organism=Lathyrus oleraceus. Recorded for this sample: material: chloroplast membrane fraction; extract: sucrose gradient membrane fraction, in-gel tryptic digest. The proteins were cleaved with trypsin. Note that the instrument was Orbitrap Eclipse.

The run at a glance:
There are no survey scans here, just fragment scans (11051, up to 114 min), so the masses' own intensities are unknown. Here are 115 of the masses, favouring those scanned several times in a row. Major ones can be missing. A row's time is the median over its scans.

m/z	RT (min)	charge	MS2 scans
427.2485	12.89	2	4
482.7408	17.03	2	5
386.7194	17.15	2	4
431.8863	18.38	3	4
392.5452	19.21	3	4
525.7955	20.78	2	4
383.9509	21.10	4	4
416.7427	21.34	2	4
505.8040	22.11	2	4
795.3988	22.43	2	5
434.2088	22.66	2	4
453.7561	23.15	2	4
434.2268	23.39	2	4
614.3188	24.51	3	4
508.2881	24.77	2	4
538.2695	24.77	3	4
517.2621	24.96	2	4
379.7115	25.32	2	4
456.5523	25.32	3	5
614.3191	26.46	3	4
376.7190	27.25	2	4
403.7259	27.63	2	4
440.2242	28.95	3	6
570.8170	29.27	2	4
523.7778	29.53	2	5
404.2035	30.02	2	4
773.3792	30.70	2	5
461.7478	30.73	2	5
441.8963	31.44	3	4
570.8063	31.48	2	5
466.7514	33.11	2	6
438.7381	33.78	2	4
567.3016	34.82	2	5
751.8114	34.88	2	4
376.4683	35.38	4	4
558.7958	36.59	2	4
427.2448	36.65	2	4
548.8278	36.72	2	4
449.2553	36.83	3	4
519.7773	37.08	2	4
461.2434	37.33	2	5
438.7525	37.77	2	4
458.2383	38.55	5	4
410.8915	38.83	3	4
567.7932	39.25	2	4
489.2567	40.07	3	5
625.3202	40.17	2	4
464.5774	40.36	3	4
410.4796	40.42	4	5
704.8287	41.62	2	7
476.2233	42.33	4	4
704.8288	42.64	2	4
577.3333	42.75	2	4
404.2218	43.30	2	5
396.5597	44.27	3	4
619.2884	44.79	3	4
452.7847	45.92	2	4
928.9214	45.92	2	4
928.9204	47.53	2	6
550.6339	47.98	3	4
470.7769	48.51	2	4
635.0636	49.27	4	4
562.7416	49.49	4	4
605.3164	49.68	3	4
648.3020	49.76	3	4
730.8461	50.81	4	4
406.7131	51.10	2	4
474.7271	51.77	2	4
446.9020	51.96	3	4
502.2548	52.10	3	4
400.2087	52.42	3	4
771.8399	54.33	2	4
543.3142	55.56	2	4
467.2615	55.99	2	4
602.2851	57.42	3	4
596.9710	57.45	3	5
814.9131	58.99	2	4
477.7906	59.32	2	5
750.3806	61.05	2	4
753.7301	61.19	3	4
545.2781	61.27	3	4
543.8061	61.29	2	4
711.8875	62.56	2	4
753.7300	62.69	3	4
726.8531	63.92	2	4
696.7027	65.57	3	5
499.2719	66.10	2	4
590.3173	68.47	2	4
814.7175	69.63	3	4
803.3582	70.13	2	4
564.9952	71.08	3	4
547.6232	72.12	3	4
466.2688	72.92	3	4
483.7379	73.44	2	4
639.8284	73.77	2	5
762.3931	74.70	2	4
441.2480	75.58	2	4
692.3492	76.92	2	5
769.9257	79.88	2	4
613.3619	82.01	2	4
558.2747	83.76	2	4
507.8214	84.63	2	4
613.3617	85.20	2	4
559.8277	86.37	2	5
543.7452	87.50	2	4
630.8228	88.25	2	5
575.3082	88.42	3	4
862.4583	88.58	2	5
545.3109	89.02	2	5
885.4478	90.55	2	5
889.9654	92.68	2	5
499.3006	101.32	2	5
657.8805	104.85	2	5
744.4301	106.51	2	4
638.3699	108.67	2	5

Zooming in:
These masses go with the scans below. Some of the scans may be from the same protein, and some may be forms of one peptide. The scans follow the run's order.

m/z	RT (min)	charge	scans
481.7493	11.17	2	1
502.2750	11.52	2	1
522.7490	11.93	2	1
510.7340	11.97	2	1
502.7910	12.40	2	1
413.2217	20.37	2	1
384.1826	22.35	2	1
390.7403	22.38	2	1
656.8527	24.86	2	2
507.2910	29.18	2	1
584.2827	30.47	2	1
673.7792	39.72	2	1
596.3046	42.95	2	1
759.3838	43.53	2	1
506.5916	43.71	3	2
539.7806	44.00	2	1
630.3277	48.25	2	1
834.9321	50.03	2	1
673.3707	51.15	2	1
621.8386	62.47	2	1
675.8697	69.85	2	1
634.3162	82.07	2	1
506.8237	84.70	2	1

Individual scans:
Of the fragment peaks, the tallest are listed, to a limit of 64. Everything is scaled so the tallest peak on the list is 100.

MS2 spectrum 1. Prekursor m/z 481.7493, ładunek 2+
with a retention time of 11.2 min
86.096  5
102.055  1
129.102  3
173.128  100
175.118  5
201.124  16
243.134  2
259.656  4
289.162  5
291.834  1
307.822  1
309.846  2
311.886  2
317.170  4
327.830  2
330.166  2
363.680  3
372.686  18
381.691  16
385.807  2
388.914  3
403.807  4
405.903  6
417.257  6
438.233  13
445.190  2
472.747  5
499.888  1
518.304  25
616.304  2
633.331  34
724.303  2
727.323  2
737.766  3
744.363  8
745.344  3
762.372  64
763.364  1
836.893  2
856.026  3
Marked peaks:
175.118,y1
289.162,y2
417.257,y3
518.304,y4
259.656,y4 2+
633.331,y5
317.170,y5 2+
762.372,y6
381.691,y6 2+
438.233,y7 2+
201.124,b2
330.166,b3
445.190,b4
616.304,y5-NH3
744.363,y6-H2O
745.344,y6-NH3
372.686,y6-H2O 2+
173.128,a2
472.747,precursor-H2O 2+
243.134,internal LE
86.096,L/I immonium
102.055,E immonium
Suggested sequence: SLEDTKNR (0.99)
Source protein: Keratin, type I cytoskeletal 9 (KRT9, P35527, Homo sapiens) (or a close relative), a common contaminant

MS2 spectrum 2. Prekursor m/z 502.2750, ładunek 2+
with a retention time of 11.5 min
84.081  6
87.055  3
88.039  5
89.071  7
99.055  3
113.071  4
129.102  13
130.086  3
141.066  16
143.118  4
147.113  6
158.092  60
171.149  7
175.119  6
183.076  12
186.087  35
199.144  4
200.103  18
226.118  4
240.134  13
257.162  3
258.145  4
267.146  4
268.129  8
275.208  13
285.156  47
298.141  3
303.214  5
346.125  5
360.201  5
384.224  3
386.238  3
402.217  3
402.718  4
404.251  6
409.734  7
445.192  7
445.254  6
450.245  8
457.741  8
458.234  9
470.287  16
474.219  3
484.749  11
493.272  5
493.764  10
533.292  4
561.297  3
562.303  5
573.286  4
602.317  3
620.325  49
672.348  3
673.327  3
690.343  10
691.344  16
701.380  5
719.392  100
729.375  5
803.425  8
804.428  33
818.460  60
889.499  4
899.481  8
Marked peaks:
147.113,y1
275.208,y2
404.251,y3
533.292,y4
620.325,y5
719.392,y6
360.201,y6 2+
818.460,y7
409.734,y7 2+
889.499,y8
445.254,y8 2+
186.087,b2
285.156,b3
384.224,b4
129.102,y1-H2O
130.086,y1-NH3
386.238,y3-H2O
258.145,y4-H2O 2+
602.317,y5-H2O
701.380,y6-H2O
268.129,b3-NH3
87.055,a1
158.092,a2
257.162,a3
493.272,precursor-H2O 2+
493.764,precursor-NH3 2+
171.149,internal VV-CO
199.144,internal VV
346.125,internal SEE
445.192,internal VSEE
474.219,internal SEEK
84.081,K-NH3 immonium
Suggested sequence: NAVVSEEKK (0.99)
Source protein: AAA+ ATPase domain-containing protein (KIW84_050337, A0A9D5A987)

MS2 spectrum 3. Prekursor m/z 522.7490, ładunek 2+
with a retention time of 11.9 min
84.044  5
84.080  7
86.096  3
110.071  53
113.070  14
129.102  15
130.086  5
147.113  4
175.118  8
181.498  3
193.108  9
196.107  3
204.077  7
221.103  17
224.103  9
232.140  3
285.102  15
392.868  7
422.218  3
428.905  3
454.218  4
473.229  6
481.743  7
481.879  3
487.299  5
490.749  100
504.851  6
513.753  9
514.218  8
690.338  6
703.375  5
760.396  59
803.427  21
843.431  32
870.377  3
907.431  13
Marked peaks:
175.118,y1
487.299,y4
703.375,y6
760.396,y7
907.431,y8
454.218,y8 2+
285.102,b2
870.377,b8
843.431,y8-CH4SO
422.218,y8-CH4SO 2+
221.103,b2-CH4SO
490.749,precursor-CH4SO 2+
84.044,E-H2O immonium
86.096,L/I immonium
110.071,H immonium
Suggested sequence: HM[+15.9949]GSELAQR (0.99)
Source protein: mitochondrial processing peptidase (KIW84_034697, A0A9D4Y4M4)

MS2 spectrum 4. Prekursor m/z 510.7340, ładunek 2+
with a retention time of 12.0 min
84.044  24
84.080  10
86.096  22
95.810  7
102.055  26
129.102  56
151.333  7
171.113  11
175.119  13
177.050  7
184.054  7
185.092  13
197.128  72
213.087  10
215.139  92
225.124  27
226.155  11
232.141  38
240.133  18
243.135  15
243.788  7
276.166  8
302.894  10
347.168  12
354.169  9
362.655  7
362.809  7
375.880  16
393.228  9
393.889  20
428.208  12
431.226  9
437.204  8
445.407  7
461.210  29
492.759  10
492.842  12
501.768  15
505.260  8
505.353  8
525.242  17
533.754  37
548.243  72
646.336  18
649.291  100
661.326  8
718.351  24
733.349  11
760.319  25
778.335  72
Marked peaks:
175.119,y1
232.141,y2
347.168,y3
461.210,y4
548.243,y5
649.291,y6
778.335,y7
243.135,b2
760.319,y7-H2O
437.204,y8-H2O 2+
225.124,b2-H2O
354.169,b3-H2O
102.055,a1
215.139,a2
84.044,E-H2O immonium
86.096,L/I immonium
Suggested sequence: ELETSNDGR (0.99)
Source protein: Long chain acyl-CoA synthetase 9 (KIW84_061175, A0A9D5A3T3)

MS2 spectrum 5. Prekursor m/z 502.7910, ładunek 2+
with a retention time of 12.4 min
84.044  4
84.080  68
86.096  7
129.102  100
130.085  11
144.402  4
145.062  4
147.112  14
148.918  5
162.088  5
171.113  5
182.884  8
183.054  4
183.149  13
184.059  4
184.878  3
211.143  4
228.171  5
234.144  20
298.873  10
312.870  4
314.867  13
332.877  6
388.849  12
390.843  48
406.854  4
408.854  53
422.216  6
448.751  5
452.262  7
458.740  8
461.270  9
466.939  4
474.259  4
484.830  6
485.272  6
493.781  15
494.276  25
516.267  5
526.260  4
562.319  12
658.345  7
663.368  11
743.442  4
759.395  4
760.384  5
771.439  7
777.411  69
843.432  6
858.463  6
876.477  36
Marked peaks:
147.112,y1
234.144,y2
461.270,y5
562.319,y6
663.368,y7
777.411,y8
876.477,y9
228.171,b2
658.345,b7
771.439,b8
858.463,b9
129.102,y1-H2O
130.085,y1-NH3
759.395,y8-H2O
760.384,y8-NH3
211.143,b2-NH3
743.442,a8
493.781,precursor-H2O 2+
494.276,precursor-NH3 2+
84.080,K-NH3 immonium
86.096,L/I immonium
Suggested sequence: KVNTTGGLSK (0.99)
Source protein: Long chain acyl-CoA synthetase 9 (KIW84_061175, A0A9D5A3T3)

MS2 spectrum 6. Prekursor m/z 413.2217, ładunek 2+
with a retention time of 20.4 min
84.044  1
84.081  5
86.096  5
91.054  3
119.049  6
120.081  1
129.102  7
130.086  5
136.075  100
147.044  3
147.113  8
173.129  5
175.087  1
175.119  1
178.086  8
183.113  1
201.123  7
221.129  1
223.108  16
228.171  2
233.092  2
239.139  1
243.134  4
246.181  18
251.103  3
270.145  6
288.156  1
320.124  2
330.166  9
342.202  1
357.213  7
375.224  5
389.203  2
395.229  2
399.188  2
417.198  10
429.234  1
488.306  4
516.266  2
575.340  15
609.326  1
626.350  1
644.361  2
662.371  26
Marked peaks:
147.113,y1
246.181,y2
375.224,y3
488.306,y4
575.340,y5
662.371,y6
251.103,b2
129.102,y1-H2O
130.086,y1-NH3
228.171,y2-H2O
357.213,y3-H2O
644.361,y6-H2O
233.092,b2-H2O
320.124,b3-H2O
223.108,a2
173.129,internal SL-CO
183.113,internal SL-H2O
201.123,internal SL
243.134,internal LE
270.145,internal SSL-H2O
288.156,internal SSL
330.166,internal SLE
342.202,internal LEV
417.198,internal SSLE
429.234,internal SLEV
84.044,E-H2O immonium
84.081,K-NH3 immonium
86.096,L/I immonium
136.075,Y immonium
Suggested sequence: YSSLEVK (0.99)
Source protein: ABC transporter I member 11 (KIW84_035469, A0A9D4Y1D5)

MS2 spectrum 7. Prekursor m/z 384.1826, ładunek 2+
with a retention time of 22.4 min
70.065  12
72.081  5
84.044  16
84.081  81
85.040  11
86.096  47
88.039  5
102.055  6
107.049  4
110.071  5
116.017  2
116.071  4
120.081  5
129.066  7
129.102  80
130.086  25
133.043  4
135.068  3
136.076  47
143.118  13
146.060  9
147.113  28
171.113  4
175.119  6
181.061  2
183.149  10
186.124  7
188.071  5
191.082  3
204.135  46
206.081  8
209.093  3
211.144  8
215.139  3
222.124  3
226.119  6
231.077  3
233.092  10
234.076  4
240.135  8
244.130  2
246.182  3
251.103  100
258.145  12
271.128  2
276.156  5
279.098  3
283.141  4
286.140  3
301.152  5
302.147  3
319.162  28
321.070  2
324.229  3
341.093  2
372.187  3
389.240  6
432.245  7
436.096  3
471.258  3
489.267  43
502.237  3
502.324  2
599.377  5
Marked peaks:
147.113,y1
204.135,y2
319.162,y3
432.245,y4
489.267,y5
279.098,b2
129.102,y1-H2O
130.086,y1-NH3
186.124,y2-H2O
301.152,y3-H2O
471.258,y5-H2O
88.039,a1
251.103,a2
143.118,internal GL-CO
171.113,internal GL
286.140,internal GLD
84.081,K-NH3 immonium
86.096,L/I immonium
136.076,Y immonium
Suggested sequence: DYGLDGK (0.99)
Source protein: Uncharacterized protein (KIW84_046320, A0A9D4XL04)

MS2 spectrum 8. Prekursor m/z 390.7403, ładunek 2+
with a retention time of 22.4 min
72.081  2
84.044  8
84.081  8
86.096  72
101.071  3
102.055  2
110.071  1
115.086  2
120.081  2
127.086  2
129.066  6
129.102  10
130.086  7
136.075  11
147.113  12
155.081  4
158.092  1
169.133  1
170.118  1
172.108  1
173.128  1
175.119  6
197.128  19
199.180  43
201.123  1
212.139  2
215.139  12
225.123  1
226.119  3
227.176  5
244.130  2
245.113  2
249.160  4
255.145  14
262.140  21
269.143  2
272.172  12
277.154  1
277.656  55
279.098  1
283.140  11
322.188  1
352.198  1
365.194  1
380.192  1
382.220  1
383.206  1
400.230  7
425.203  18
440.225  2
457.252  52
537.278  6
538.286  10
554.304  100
Marked peaks:
175.119,y1
272.172,y2
400.230,y3
457.252,y4
554.304,y5
277.656,y5 2+
227.176,b2
158.092,y1-NH3
255.145,y2-NH3
382.220,y3-H2O
383.206,y3-NH3
440.225,y4-NH3
537.278,y5-NH3
269.143,y5-NH3 2+
199.180,a2
127.086,internal PG-CO
155.081,internal PG
226.119,internal QP
283.140,internal PGQ
380.192,internal PGQP
84.044,Q-NH3 immonium
86.096,L/I immonium
101.071,Q immonium
Suggested sequence: LLPGQPR (0.99)
Source protein: ATP-dependent zinc metalloprotease FTSH 7 (KIW84_011674, A0A9D5BFK3)

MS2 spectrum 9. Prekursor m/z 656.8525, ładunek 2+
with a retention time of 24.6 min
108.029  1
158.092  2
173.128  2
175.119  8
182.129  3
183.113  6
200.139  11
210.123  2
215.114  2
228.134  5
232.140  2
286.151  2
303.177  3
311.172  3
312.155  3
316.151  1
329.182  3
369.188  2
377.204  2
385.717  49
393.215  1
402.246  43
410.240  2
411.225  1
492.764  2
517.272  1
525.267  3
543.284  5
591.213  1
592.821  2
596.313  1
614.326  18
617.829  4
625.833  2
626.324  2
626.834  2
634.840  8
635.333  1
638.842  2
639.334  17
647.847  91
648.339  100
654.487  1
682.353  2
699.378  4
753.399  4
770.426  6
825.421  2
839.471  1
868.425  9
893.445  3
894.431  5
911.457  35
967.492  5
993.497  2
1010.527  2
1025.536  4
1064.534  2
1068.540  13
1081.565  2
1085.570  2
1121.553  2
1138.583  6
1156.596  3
Marked peaks:
175.119,y1
232.140,y2
303.177,y3
402.246,y4
517.272,y5
614.326,y6
770.426,y7
385.717,y7 2+
492.764,y9 2+
1085.570,y10
592.821,y11 2+
228.134,b2
329.182,b3
699.378,b6
911.457,b8
1010.527,b9
1081.565,b10
1138.583,b11
158.092,y1-NH3
215.114,y2-NH3
286.151,y3-NH3
596.313,y6-H2O
753.399,y7-NH3
377.204,y7-NH3 2+
868.425,y8-NH3
967.492,y9-NH3
1068.540,y10-NH3
210.123,b2-H2O
311.172,b3-H2O
312.155,b3-NH3
410.240,b4-H2O
411.225,b4-NH3
525.267,b5-H2O
682.353,b6-NH3
893.445,b8-H2O
894.431,b8-NH3
993.497,b9-NH3
1064.534,b10-NH3
1121.553,b11-NH3
200.139,a2
647.847,precursor-H2O 2+
648.339,precursor-NH3 2+
316.151,internal TVD
369.188,internal DRP
Suggested sequence: QVTVDRPDVAGR (0.99)
Source protein: AAA+ ATPase domain-containing protein (KIW84_050337, A0A9D5A987)

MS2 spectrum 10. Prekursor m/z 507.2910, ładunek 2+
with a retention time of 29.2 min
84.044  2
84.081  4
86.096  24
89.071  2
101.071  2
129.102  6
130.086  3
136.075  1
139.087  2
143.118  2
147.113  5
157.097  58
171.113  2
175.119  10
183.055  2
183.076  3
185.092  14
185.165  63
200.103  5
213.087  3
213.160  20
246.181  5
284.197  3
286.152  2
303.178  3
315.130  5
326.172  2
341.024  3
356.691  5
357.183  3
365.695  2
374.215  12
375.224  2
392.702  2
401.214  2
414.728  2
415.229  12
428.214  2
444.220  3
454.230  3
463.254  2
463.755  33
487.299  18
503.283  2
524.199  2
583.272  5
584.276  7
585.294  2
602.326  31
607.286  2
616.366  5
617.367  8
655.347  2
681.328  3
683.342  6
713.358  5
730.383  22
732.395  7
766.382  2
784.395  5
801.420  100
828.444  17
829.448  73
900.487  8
Marked peaks:
175.119,y1
303.178,y2
374.215,y3
487.299,y4
602.326,y5
730.383,y6
365.695,y6 2+
801.420,y7
401.214,y7 2+
900.487,y8
213.160,b2
284.197,b3
286.152,y2-NH3
585.294,y5-NH3
713.358,y6-NH3
356.691,y6-H2O 2+
784.395,y7-NH3
392.702,y7-NH3 2+
185.165,a2
143.118,internal VA-CO
171.113,internal VA
200.103,internal AQ
315.130,internal AQD
428.214,internal AQDI
84.044,Q-NH3 immonium
86.096,L/I immonium
101.071,Q immonium
Suggested sequence: LVAQDIAQR (0.99)
Source protein: AB hydrolase-1 domain-containing protein (KIW84_041668, A0A9D4X8V8)

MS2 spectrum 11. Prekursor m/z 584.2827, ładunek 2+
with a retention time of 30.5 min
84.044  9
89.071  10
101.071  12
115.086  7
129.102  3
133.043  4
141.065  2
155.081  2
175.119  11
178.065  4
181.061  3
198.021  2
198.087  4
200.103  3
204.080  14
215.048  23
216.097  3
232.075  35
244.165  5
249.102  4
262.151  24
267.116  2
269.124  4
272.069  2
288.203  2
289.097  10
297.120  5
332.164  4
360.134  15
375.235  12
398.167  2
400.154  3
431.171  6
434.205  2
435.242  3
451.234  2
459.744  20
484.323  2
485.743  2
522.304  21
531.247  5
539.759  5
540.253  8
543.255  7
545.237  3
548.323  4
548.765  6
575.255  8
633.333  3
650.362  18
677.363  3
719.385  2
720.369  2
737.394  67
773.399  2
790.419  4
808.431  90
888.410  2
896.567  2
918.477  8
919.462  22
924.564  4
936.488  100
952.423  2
Marked peaks:
175.119,y1
262.151,y2
375.235,y3
522.304,y4
650.362,y5
737.394,y6
808.431,y7
936.488,y8
548.765,y9 2+
232.075,b2
360.134,b3
431.171,b4
633.333,y5-NH3
719.385,y6-H2O
720.369,y6-NH3
790.419,y7-H2O
918.477,y8-H2O
919.462,y8-NH3
459.744,y8-H2O 2+
539.759,y9-H2O 2+
540.253,y9-NH3 2+
888.410,b8-H2O
204.080,a2
198.087,internal SQ-H2O
200.103,internal QA
216.097,internal SQ
289.097,internal C[+57.0215]Q
434.205,internal ASQF
84.044,Q-NH3 immonium
101.071,Q immonium
133.043,C(cam) immonium
Suggested sequence: AC[+57.0215]QASQFISR (0.99)
Source protein: Mitochondrial ATP synthase subunit G protein (KIW84_070559, A0A9D4ZUL7)

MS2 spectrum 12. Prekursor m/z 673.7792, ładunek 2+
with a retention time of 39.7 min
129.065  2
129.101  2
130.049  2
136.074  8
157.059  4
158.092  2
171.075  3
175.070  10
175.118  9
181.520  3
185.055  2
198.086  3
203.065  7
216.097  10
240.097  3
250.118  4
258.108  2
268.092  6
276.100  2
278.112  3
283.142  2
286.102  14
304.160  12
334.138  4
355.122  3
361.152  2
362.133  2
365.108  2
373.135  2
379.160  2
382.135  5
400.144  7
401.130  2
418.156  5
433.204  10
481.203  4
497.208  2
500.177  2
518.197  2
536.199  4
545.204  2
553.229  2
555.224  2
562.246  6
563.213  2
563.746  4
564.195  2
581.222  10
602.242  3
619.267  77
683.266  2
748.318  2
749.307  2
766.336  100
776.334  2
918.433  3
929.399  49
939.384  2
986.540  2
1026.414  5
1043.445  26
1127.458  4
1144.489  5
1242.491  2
Marked peaks:
175.118,y1
304.160,y2
433.204,y3
562.246,y4
619.267,y5
766.336,y6
929.399,y7
1043.445,y8
1144.489,y9
203.065,b2
418.156,b4
581.222,b5
158.092,y1-NH3
602.242,y5-NH3
748.318,y6-H2O
749.307,y6-NH3
1026.414,y8-NH3
1127.458,y9-NH3
563.746,y9-H2O 2+
185.055,b2-H2O
286.102,b3-H2O
400.144,b4-H2O
401.130,b4-NH3
563.213,b5-H2O
564.195,b5-NH3
175.070,a2
198.086,internal TN-H2O
216.097,internal TN
250.118,internal NY-CO
278.112,internal NY
334.138,internal FGE
361.152,internal TNY-H2O
379.160,internal TNY
136.074,Y immonium
Suggested sequence: DSTNYFGEEER (0.99)
Source protein: Uncharacterized protein (KIW84_046320, A0A9D4XL04)

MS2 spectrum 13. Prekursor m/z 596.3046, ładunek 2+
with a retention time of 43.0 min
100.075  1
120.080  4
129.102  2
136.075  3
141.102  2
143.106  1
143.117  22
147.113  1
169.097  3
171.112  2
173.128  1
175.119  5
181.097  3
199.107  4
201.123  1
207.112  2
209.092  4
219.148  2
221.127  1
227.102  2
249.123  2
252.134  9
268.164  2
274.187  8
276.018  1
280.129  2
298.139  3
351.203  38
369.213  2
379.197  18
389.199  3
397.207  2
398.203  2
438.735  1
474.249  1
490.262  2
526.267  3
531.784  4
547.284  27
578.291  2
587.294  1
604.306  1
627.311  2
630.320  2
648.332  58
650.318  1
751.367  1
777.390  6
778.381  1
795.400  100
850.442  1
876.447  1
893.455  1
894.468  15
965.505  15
Marked peaks:
175.119,y1
274.187,y2
490.262,y4
547.284,y5
648.332,y6
795.400,y7
398.203,y7 2+
894.468,y8
965.505,y9
531.784,y10 2+
227.102,b2
298.139,b3
397.207,b4
630.320,y6-H2O
777.390,y7-H2O
389.199,y7-H2O 2+
438.735,y8-H2O 2+
474.249,y9-H2O 2+
209.092,b2-H2O
280.129,b3-H2O
379.197,b4-H2O
526.267,b5-H2O
627.311,b6-H2O
199.107,a2
369.213,a4
587.294,precursor-H2O 2+
141.102,internal PA-CO
143.117,internal AV-CO
169.097,internal PA
171.112,internal AV
221.127,internal FT-CO
249.123,internal FT
268.164,internal PAV
120.080,F immonium
Suggested sequence: EPAVFTGSEVR (0.99)
Source protein: mitochondrial processing peptidase (KIW84_034697, A0A9D4Y4M4)

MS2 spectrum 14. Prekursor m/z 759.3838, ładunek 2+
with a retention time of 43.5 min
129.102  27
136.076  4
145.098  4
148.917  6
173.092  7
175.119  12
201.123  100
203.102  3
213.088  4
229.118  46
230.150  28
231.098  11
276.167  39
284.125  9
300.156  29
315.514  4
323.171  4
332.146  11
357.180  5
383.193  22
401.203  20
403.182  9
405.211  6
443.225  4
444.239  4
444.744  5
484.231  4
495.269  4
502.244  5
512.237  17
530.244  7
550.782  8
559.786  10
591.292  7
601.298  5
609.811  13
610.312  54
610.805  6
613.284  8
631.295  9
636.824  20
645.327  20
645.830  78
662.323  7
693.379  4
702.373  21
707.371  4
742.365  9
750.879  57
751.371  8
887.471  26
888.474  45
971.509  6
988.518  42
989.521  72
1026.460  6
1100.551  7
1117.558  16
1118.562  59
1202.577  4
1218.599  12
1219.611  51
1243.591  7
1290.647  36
Marked peaks:
175.119,y1
276.167,y2
405.211,y3
591.292,y4
662.323,y5
887.471,y7
444.239,y7 2+
988.518,y8
1117.558,y9
1218.599,y10
609.811,y10 2+
645.327,y11 2+
229.118,b2
300.156,b3
401.203,b4
530.244,b5
631.295,b6
971.509,y8-NH3
1100.551,y9-NH3
550.782,y9-NH3 2+
601.298,y10-NH3 2+
636.824,y11-NH3 2+
383.193,b4-H2O
512.237,b5-H2O
613.284,b6-H2O
742.365,b7-NH3
201.123,a2
750.879,precursor-NH3 2+
145.098,internal AT-CO
173.092,internal AT
203.102,internal TE-CO
213.088,internal TE-H2O
230.150,internal TK
231.098,internal TE
332.146,internal TET
403.182,internal ATET
444.744,y7 2+ isotope
Suggested sequence: DIATETKPAWETR (0.99)
Source protein: Translocase of chloroplast 34 (TOC34, Q41009)

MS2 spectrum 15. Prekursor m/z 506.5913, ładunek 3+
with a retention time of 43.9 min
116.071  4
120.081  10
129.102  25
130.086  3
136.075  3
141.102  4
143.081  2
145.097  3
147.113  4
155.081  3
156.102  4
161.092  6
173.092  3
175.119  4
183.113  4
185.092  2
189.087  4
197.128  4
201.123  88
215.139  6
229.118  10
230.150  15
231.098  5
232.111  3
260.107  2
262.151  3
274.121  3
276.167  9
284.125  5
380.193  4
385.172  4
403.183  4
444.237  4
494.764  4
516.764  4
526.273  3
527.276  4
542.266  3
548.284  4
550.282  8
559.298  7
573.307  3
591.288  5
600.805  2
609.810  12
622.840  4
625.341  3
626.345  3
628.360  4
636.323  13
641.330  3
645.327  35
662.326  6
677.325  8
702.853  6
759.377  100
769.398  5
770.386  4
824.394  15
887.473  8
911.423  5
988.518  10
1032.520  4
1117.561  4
Same neutral mass as scan 14, in a different charge state and at about the same time. The peaks in common include that scan's y4, y5, y7, y7 2+, y8, y9, y10 2+ and y11 2+.
Marked peaks:
175.119,y1
276.167,y2
591.288,y4
662.326,y5
887.473,y7
444.237,y7 2+
988.518,y8
494.764,y8 2+
1117.561,y9
609.810,y10 2+
645.327,y11 2+
229.118,b2
380.193,b7 2+
550.282,y9-H2O 2+
600.805,y10-H2O 2+
636.323,y11-H2O 2+
201.123,a2
145.097,internal AT-CO
155.081,internal AT-H2O
173.092,internal AT
230.150,internal TK
231.098,internal TE
403.183,internal ATET
Suggested sequence: DIATETKPAWETR (0.99)
Source protein: Translocase of chloroplast 34 (TOC34, Q41009)

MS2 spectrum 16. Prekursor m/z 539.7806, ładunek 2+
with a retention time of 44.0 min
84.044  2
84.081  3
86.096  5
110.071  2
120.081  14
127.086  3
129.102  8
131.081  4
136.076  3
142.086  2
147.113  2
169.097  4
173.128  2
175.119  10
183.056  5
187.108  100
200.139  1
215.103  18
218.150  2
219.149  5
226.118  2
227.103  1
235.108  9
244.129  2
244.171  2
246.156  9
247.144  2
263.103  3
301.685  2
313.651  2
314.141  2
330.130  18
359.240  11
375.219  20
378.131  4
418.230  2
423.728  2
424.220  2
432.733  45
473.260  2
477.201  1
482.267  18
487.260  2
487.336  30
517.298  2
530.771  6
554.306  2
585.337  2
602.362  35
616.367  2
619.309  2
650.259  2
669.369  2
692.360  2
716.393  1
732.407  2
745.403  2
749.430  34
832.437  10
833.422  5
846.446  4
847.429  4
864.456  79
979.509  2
Marked peaks:
175.119,y1
246.156,y2
359.240,y3
487.336,y4
244.171,y4 2+
602.362,y5
301.685,y5 2+
749.430,y6
375.219,y6 2+
864.456,y7
432.733,y7 2+
482.267,y8 2+
215.103,b2
330.130,b3
477.201,b4
585.337,y5-NH3
732.407,y6-NH3
846.446,y7-H2O
847.429,y7-NH3
423.728,y7-H2O 2+
424.220,y7-NH3 2+
473.260,y8-H2O 2+
187.108,a2
530.771,precursor-H2O 2+
235.108,internal DF-CO
244.129,internal DK
263.103,internal DF
378.131,internal DFD
84.081,K-NH3 immonium
86.096,L/I immonium
120.081,F immonium
Suggested sequence: DVDFDKIAR (0.99)
Source protein: AAA+ ATPase domain-containing protein (KIW84_050337, A0A9D5A987)

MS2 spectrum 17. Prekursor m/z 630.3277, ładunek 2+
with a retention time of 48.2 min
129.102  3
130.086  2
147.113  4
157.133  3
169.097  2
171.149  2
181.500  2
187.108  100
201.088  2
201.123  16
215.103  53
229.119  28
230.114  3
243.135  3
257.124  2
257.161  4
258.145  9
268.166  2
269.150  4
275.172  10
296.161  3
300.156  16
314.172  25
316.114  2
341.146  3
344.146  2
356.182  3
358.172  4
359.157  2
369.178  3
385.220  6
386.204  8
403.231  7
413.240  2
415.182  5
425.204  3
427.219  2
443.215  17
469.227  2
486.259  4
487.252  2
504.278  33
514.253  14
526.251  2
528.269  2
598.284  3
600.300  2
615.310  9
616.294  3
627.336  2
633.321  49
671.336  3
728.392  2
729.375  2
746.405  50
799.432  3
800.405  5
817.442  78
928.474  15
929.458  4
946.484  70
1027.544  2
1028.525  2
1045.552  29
Marked peaks:
147.113,y1
275.172,y2
403.231,y3
504.278,y4
633.321,y5
746.405,y6
817.442,y7
946.484,y8
1045.552,y9
215.103,b2
314.172,b3
443.215,b4
514.253,b5
627.336,b6
129.102,y1-H2O
130.086,y1-NH3
257.161,y2-H2O
258.145,y2-NH3
385.220,y3-H2O
386.204,y3-NH3
487.252,y4-NH3
615.310,y5-H2O
616.294,y5-NH3
728.392,y6-H2O
729.375,y6-NH3
799.432,y7-H2O
928.474,y8-H2O
929.458,y8-NH3
1027.544,y9-H2O
1028.525,y9-NH3
296.161,b3-H2O
425.204,b4-H2O
187.108,a2
486.259,a5
201.088,internal EA
201.123,internal VE-CO
229.119,internal VE
230.114,internal TQ
243.135,internal IE
257.124,internal QQ
300.156,internal VEA
341.146,internal ETQ-H2O
358.172,internal TQQ
359.157,internal ETQ
413.240,internal VEAI
Suggested sequence: DVVEAIETQQK (0.99)
Source protein: ATP synthase 24 kDa subunit, mitochondrial (KIW84_071369, A0A9D4VI41)

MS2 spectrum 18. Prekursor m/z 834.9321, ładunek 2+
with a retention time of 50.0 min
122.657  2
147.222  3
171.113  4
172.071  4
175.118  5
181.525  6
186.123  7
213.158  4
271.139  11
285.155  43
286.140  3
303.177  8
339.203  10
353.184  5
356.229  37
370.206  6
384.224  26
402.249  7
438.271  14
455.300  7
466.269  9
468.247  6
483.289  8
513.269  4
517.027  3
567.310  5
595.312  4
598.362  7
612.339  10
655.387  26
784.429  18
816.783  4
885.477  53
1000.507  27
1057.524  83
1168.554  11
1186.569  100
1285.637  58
Marked peaks: none
Suggested sequence: no peptide assigned

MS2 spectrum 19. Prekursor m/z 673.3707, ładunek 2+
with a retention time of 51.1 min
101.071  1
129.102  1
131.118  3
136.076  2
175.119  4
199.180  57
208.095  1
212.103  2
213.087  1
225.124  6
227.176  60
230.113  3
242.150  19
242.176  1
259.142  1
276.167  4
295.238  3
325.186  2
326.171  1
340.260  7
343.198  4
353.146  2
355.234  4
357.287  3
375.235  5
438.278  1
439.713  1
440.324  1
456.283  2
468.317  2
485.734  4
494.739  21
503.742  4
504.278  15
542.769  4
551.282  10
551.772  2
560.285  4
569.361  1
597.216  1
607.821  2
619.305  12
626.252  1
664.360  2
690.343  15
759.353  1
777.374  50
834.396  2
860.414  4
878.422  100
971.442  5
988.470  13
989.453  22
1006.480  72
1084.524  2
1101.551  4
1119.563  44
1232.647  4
Marked peaks: none
Suggested sequence: no peptide assigned

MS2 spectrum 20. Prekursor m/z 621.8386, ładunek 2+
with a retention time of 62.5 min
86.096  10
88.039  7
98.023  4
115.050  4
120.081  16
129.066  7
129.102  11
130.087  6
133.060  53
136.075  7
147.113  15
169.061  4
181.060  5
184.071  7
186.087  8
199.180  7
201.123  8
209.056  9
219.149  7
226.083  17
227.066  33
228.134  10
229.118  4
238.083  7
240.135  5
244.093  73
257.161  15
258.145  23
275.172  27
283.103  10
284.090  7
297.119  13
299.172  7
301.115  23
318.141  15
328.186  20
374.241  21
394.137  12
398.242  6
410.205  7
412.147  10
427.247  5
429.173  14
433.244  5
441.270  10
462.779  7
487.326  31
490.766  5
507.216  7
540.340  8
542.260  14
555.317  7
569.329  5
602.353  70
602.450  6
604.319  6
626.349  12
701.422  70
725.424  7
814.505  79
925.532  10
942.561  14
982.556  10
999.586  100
Marked peaks:
147.113,y1
275.172,y2
374.241,y3
487.326,y4
602.353,y5
701.422,y6
814.505,y7
942.561,y8
999.586,y9
244.093,b2
301.115,b3
429.173,b4
542.260,b5
129.102,y1-H2O
130.087,y1-NH3
257.161,y2-H2O
258.145,y2-NH3
925.532,y8-NH3
462.779,y8-H2O 2+
982.556,y9-NH3
555.317,y10-H2O 2+
226.083,b2-H2O
227.066,b2-NH3
283.103,b3-H2O
284.090,b3-NH3
412.147,b4-NH3
88.039,a1
186.087,internal QG
201.123,internal DL-CO
228.134,internal VQ
229.118,internal DL
299.172,internal GQL
328.186,internal LVD
398.242,internal GQLV
441.270,internal LVDL
86.096,L/I immonium
Suggested sequence: DQGQLVDLVQK (0.99)
Source protein: ATP-dependent zinc metalloprotease FTSH 7 (KIW84_011674, A0A9D5BFK3)

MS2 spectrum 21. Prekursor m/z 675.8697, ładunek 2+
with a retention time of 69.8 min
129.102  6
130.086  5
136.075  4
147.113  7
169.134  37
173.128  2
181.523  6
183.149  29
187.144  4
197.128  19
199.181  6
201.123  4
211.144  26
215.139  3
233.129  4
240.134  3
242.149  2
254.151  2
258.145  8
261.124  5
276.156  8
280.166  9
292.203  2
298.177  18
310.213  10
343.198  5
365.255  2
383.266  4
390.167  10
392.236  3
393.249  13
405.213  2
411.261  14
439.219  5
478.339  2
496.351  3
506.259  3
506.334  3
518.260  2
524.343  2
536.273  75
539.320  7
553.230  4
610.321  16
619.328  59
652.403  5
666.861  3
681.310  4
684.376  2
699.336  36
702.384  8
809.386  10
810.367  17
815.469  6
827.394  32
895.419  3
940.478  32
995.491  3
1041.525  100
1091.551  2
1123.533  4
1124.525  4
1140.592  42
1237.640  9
Marked peaks:
147.113,y1
276.156,y2
439.219,y3
536.273,y4
699.336,y5
827.394,y6
940.478,y7
1041.525,y8
1140.592,y9
1237.640,y10
619.328,y10 2+
211.144,b2
310.213,b3
411.261,b4
524.343,b5
652.403,b6
815.469,b7
129.102,y1-H2O
130.086,y1-NH3
258.145,y2-H2O
518.260,y4-H2O
809.386,y6-H2O
810.367,y6-NH3
610.321,y10-H2O 2+
292.203,b3-H2O
393.249,b4-H2O
506.334,b5-H2O
183.149,a2
383.266,a4
496.351,a5
666.861,precursor-H2O 2+
169.134,internal PV-CO
173.128,internal VT-CO
187.144,internal TI-CO
197.128,internal PV
201.123,internal VT
215.139,internal TI
233.129,internal YP-CO
242.149,internal IQ
261.124,internal YP
280.166,internal PVT-H2O
298.177,internal PVT
343.198,internal TIQ
390.167,internal PYE
405.213,internal IQY
506.259,internal TIQY
539.320,internal PVTIQ
553.230,internal YPYE
702.384,internal PVTIQY
136.075,Y immonium
Suggested sequence: LPVTIQYPYEK (0.99)
Source protein: 4Fe-4S ferredoxin-type domain-containing protein (KIW84_030702, A0A9D4XNU4)

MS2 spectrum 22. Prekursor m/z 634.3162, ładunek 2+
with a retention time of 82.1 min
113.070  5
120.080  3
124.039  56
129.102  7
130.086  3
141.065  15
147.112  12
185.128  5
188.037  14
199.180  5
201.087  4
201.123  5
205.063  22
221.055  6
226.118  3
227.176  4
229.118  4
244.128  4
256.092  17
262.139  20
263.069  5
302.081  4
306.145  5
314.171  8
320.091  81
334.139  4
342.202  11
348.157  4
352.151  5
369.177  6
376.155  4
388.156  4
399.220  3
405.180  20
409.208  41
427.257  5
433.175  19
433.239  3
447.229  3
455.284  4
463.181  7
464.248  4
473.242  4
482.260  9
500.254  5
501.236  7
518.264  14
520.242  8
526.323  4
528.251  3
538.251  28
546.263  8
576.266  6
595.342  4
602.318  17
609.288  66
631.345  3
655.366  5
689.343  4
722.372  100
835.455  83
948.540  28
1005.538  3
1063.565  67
Marked peaks:
147.112,y1
262.139,y2
409.208,y3
538.251,y4
609.288,y5
722.372,y6
835.455,y7
948.540,y8
1063.565,y9
205.063,b2
320.091,b3
433.175,b4
546.263,b5
129.102,y1-H2O
130.086,y1-NH3
244.128,y2-H2O
520.242,y4-H2O
141.065,b2-CH4SO
256.092,b3-CH4SO
302.081,b3-H2O
369.177,b4-CH4SO
482.260,b5-CH4SO
528.251,b5-H2O
595.342,b6-CH4SO
405.180,a4
518.264,a5
602.318,precursor-CH4SO 2+
185.128,internal LA
199.180,internal LL-CO
201.087,internal AE
201.123,internal DL-CO
227.176,internal LL
229.118,internal DL
263.069,internal M[+15.9949]D
314.171,internal LAE
342.202,internal DLL
348.157,internal AEF
376.155,internal M[+15.9949]DL
427.257,internal LLAE
455.284,internal DLLL
463.181,internal AEFD
120.080,F immonium
Suggested sequence: GM[+15.9949]DLLLAEFDK (0.99)
Source protein: ATP synthase 24 kDa subunit, mitochondrial (KIW84_071369, A0A9D4VI41)

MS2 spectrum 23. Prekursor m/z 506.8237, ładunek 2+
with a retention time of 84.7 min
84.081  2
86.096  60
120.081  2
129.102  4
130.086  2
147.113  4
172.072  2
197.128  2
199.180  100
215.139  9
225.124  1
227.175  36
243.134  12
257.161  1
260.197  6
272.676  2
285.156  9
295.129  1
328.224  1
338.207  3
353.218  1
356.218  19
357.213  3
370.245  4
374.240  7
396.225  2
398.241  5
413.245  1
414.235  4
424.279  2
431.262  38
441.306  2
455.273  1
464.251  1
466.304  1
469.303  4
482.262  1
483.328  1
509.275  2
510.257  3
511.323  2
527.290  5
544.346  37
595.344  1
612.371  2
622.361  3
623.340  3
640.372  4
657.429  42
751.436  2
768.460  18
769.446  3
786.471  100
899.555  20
Marked peaks:
147.113,y1
260.197,y2
374.240,y3
431.262,y4
544.346,y5
272.676,y5 2+
657.429,y6
786.471,y7
899.555,y8
227.175,b2
356.218,b3
469.303,b4
129.102,y1-H2O
130.086,y1-NH3
357.213,y3-NH3
414.235,y4-NH3
768.460,y7-H2O
769.446,y7-NH3
338.207,b3-H2O
199.180,a2
328.224,a3
441.306,a4
172.072,internal GN
215.139,internal LE-CO
225.124,internal LE-H2O
243.134,internal LE
285.156,internal LGN
398.241,internal LLGN
84.081,K-NH3 immonium
86.096,L/I immonium
Suggested sequence: LLELLGNLK (0.99)
Source protein: Translocase of chloroplast 34 (TOC34, Q41009)

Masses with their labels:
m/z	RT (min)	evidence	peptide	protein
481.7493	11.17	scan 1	SLEDTKNR	KRT9 of Homo sapiens (or a close relative), a contaminant
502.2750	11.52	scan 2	NAVVSEEKK	AAA+ ATPase domain-containing protein (A0A9D5A987)
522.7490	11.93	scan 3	HM[+15.9949]GSELAQR	mitochondrial processing peptidase (A0A9D4Y4M4)
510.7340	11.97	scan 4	ELETSNDGR	Long chain acyl-CoA synthetase 9 (A0A9D5A3T3)
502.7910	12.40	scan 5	KVNTTGGLSK	Long chain acyl-CoA synthetase 9 (A0A9D5A3T3)
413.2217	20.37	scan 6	YSSLEVK	ABC transporter I member 11 (A0A9D4Y1D5)
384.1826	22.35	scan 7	DYGLDGK	Uncharacterized protein (A0A9D4XL04)
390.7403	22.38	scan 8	LLPGQPR	ATP-dependent zinc metalloprotease FTSH 7 (A0A9D5BFK3)
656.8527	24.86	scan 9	QVTVDRPDVAGR	AAA+ ATPase domain-containing protein (A0A9D5A987)
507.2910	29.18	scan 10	LVAQDIAQR	AB hydrolase-1 domain-containing protein (A0A9D4X8V8)
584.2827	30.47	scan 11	AC[+57.0215]QASQFISR	Mitochondrial ATP synthase subunit G protein (A0A9D4ZUL7)
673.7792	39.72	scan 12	DSTNYFGEEER	Uncharacterized protein (A0A9D4XL04)
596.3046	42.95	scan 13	EPAVFTGSEVR	mitochondrial processing peptidase (A0A9D4Y4M4)
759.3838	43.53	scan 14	DIATETKPAWETR	TOC34
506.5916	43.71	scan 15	DIATETKPAWETR	TOC34
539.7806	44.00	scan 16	DVDFDKIAR	AAA+ ATPase domain-containing protein (A0A9D5A987)
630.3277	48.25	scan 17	DVVEAIETQQK	ATP synthase 24 kDa subunit, mitochondrial (A0A9D4VI41)
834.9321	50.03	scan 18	unassigned	-
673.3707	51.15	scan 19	unassigned	-
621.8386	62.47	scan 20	DQGQLVDLVQK	ATP-dependent zinc metalloprotease FTSH 7 (A0A9D5BFK3)
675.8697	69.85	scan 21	LPVTIQYPYEK	4Fe-4S ferredoxin-type domain-containing protein (A0A9D4XNU4)
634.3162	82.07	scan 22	GM[+15.9949]DLLLAEFDK	ATP synthase 24 kDa subunit, mitochondrial (A0A9D4VI41)
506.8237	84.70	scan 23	LLELLGNLK	TOC34

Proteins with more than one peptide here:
- Scans 2, 9 and 16: 3 peptides of AAA+ ATPase domain-containing protein (KIW84_050337, A0A9D5A987). These scans cover residues 423-434, 450-458 and 507-515 of its 713 residues.
- Scans 3 and 13: 2 peptides of mitochondrial processing peptidase (KIW84_034697, A0A9D4Y4M4). These scans cover residues 318-328 and 375-383 of its 532 residues.
- Scans 4 and 5: 2 peptides of Long chain acyl-CoA synthetase 9 (KIW84_061175, A0A9D5A3T3). These scans cover residues 85-93 and 365-374 of its 694 residues.
- Scans 7 and 12: 2 peptides of Uncharacterized protein (KIW84_046320, A0A9D4XL04). These scans cover residues 410-420 and 466-472 of its 492 residues.
- Scans 8 and 20: 2 peptides of ATP-dependent zinc metalloprotease FTSH 7 (KIW84_011674, A0A9D5BFK3). These scans cover residues 603-609 and 718-728 of its 801 residues.
- Scans 14, 15 and 23: 2 peptides of Translocase of chloroplast 34 (TOC34, Q41009). These scans cover residues 25-33 and 292-304 of its 310 residues.
- Scans 17 and 22: 2 peptides of ATP synthase 24 kDa subunit, mitochondrial (KIW84_071369, A0A9D4VI41). These scans cover residues 252-262 and 296-306 of its 328 residues.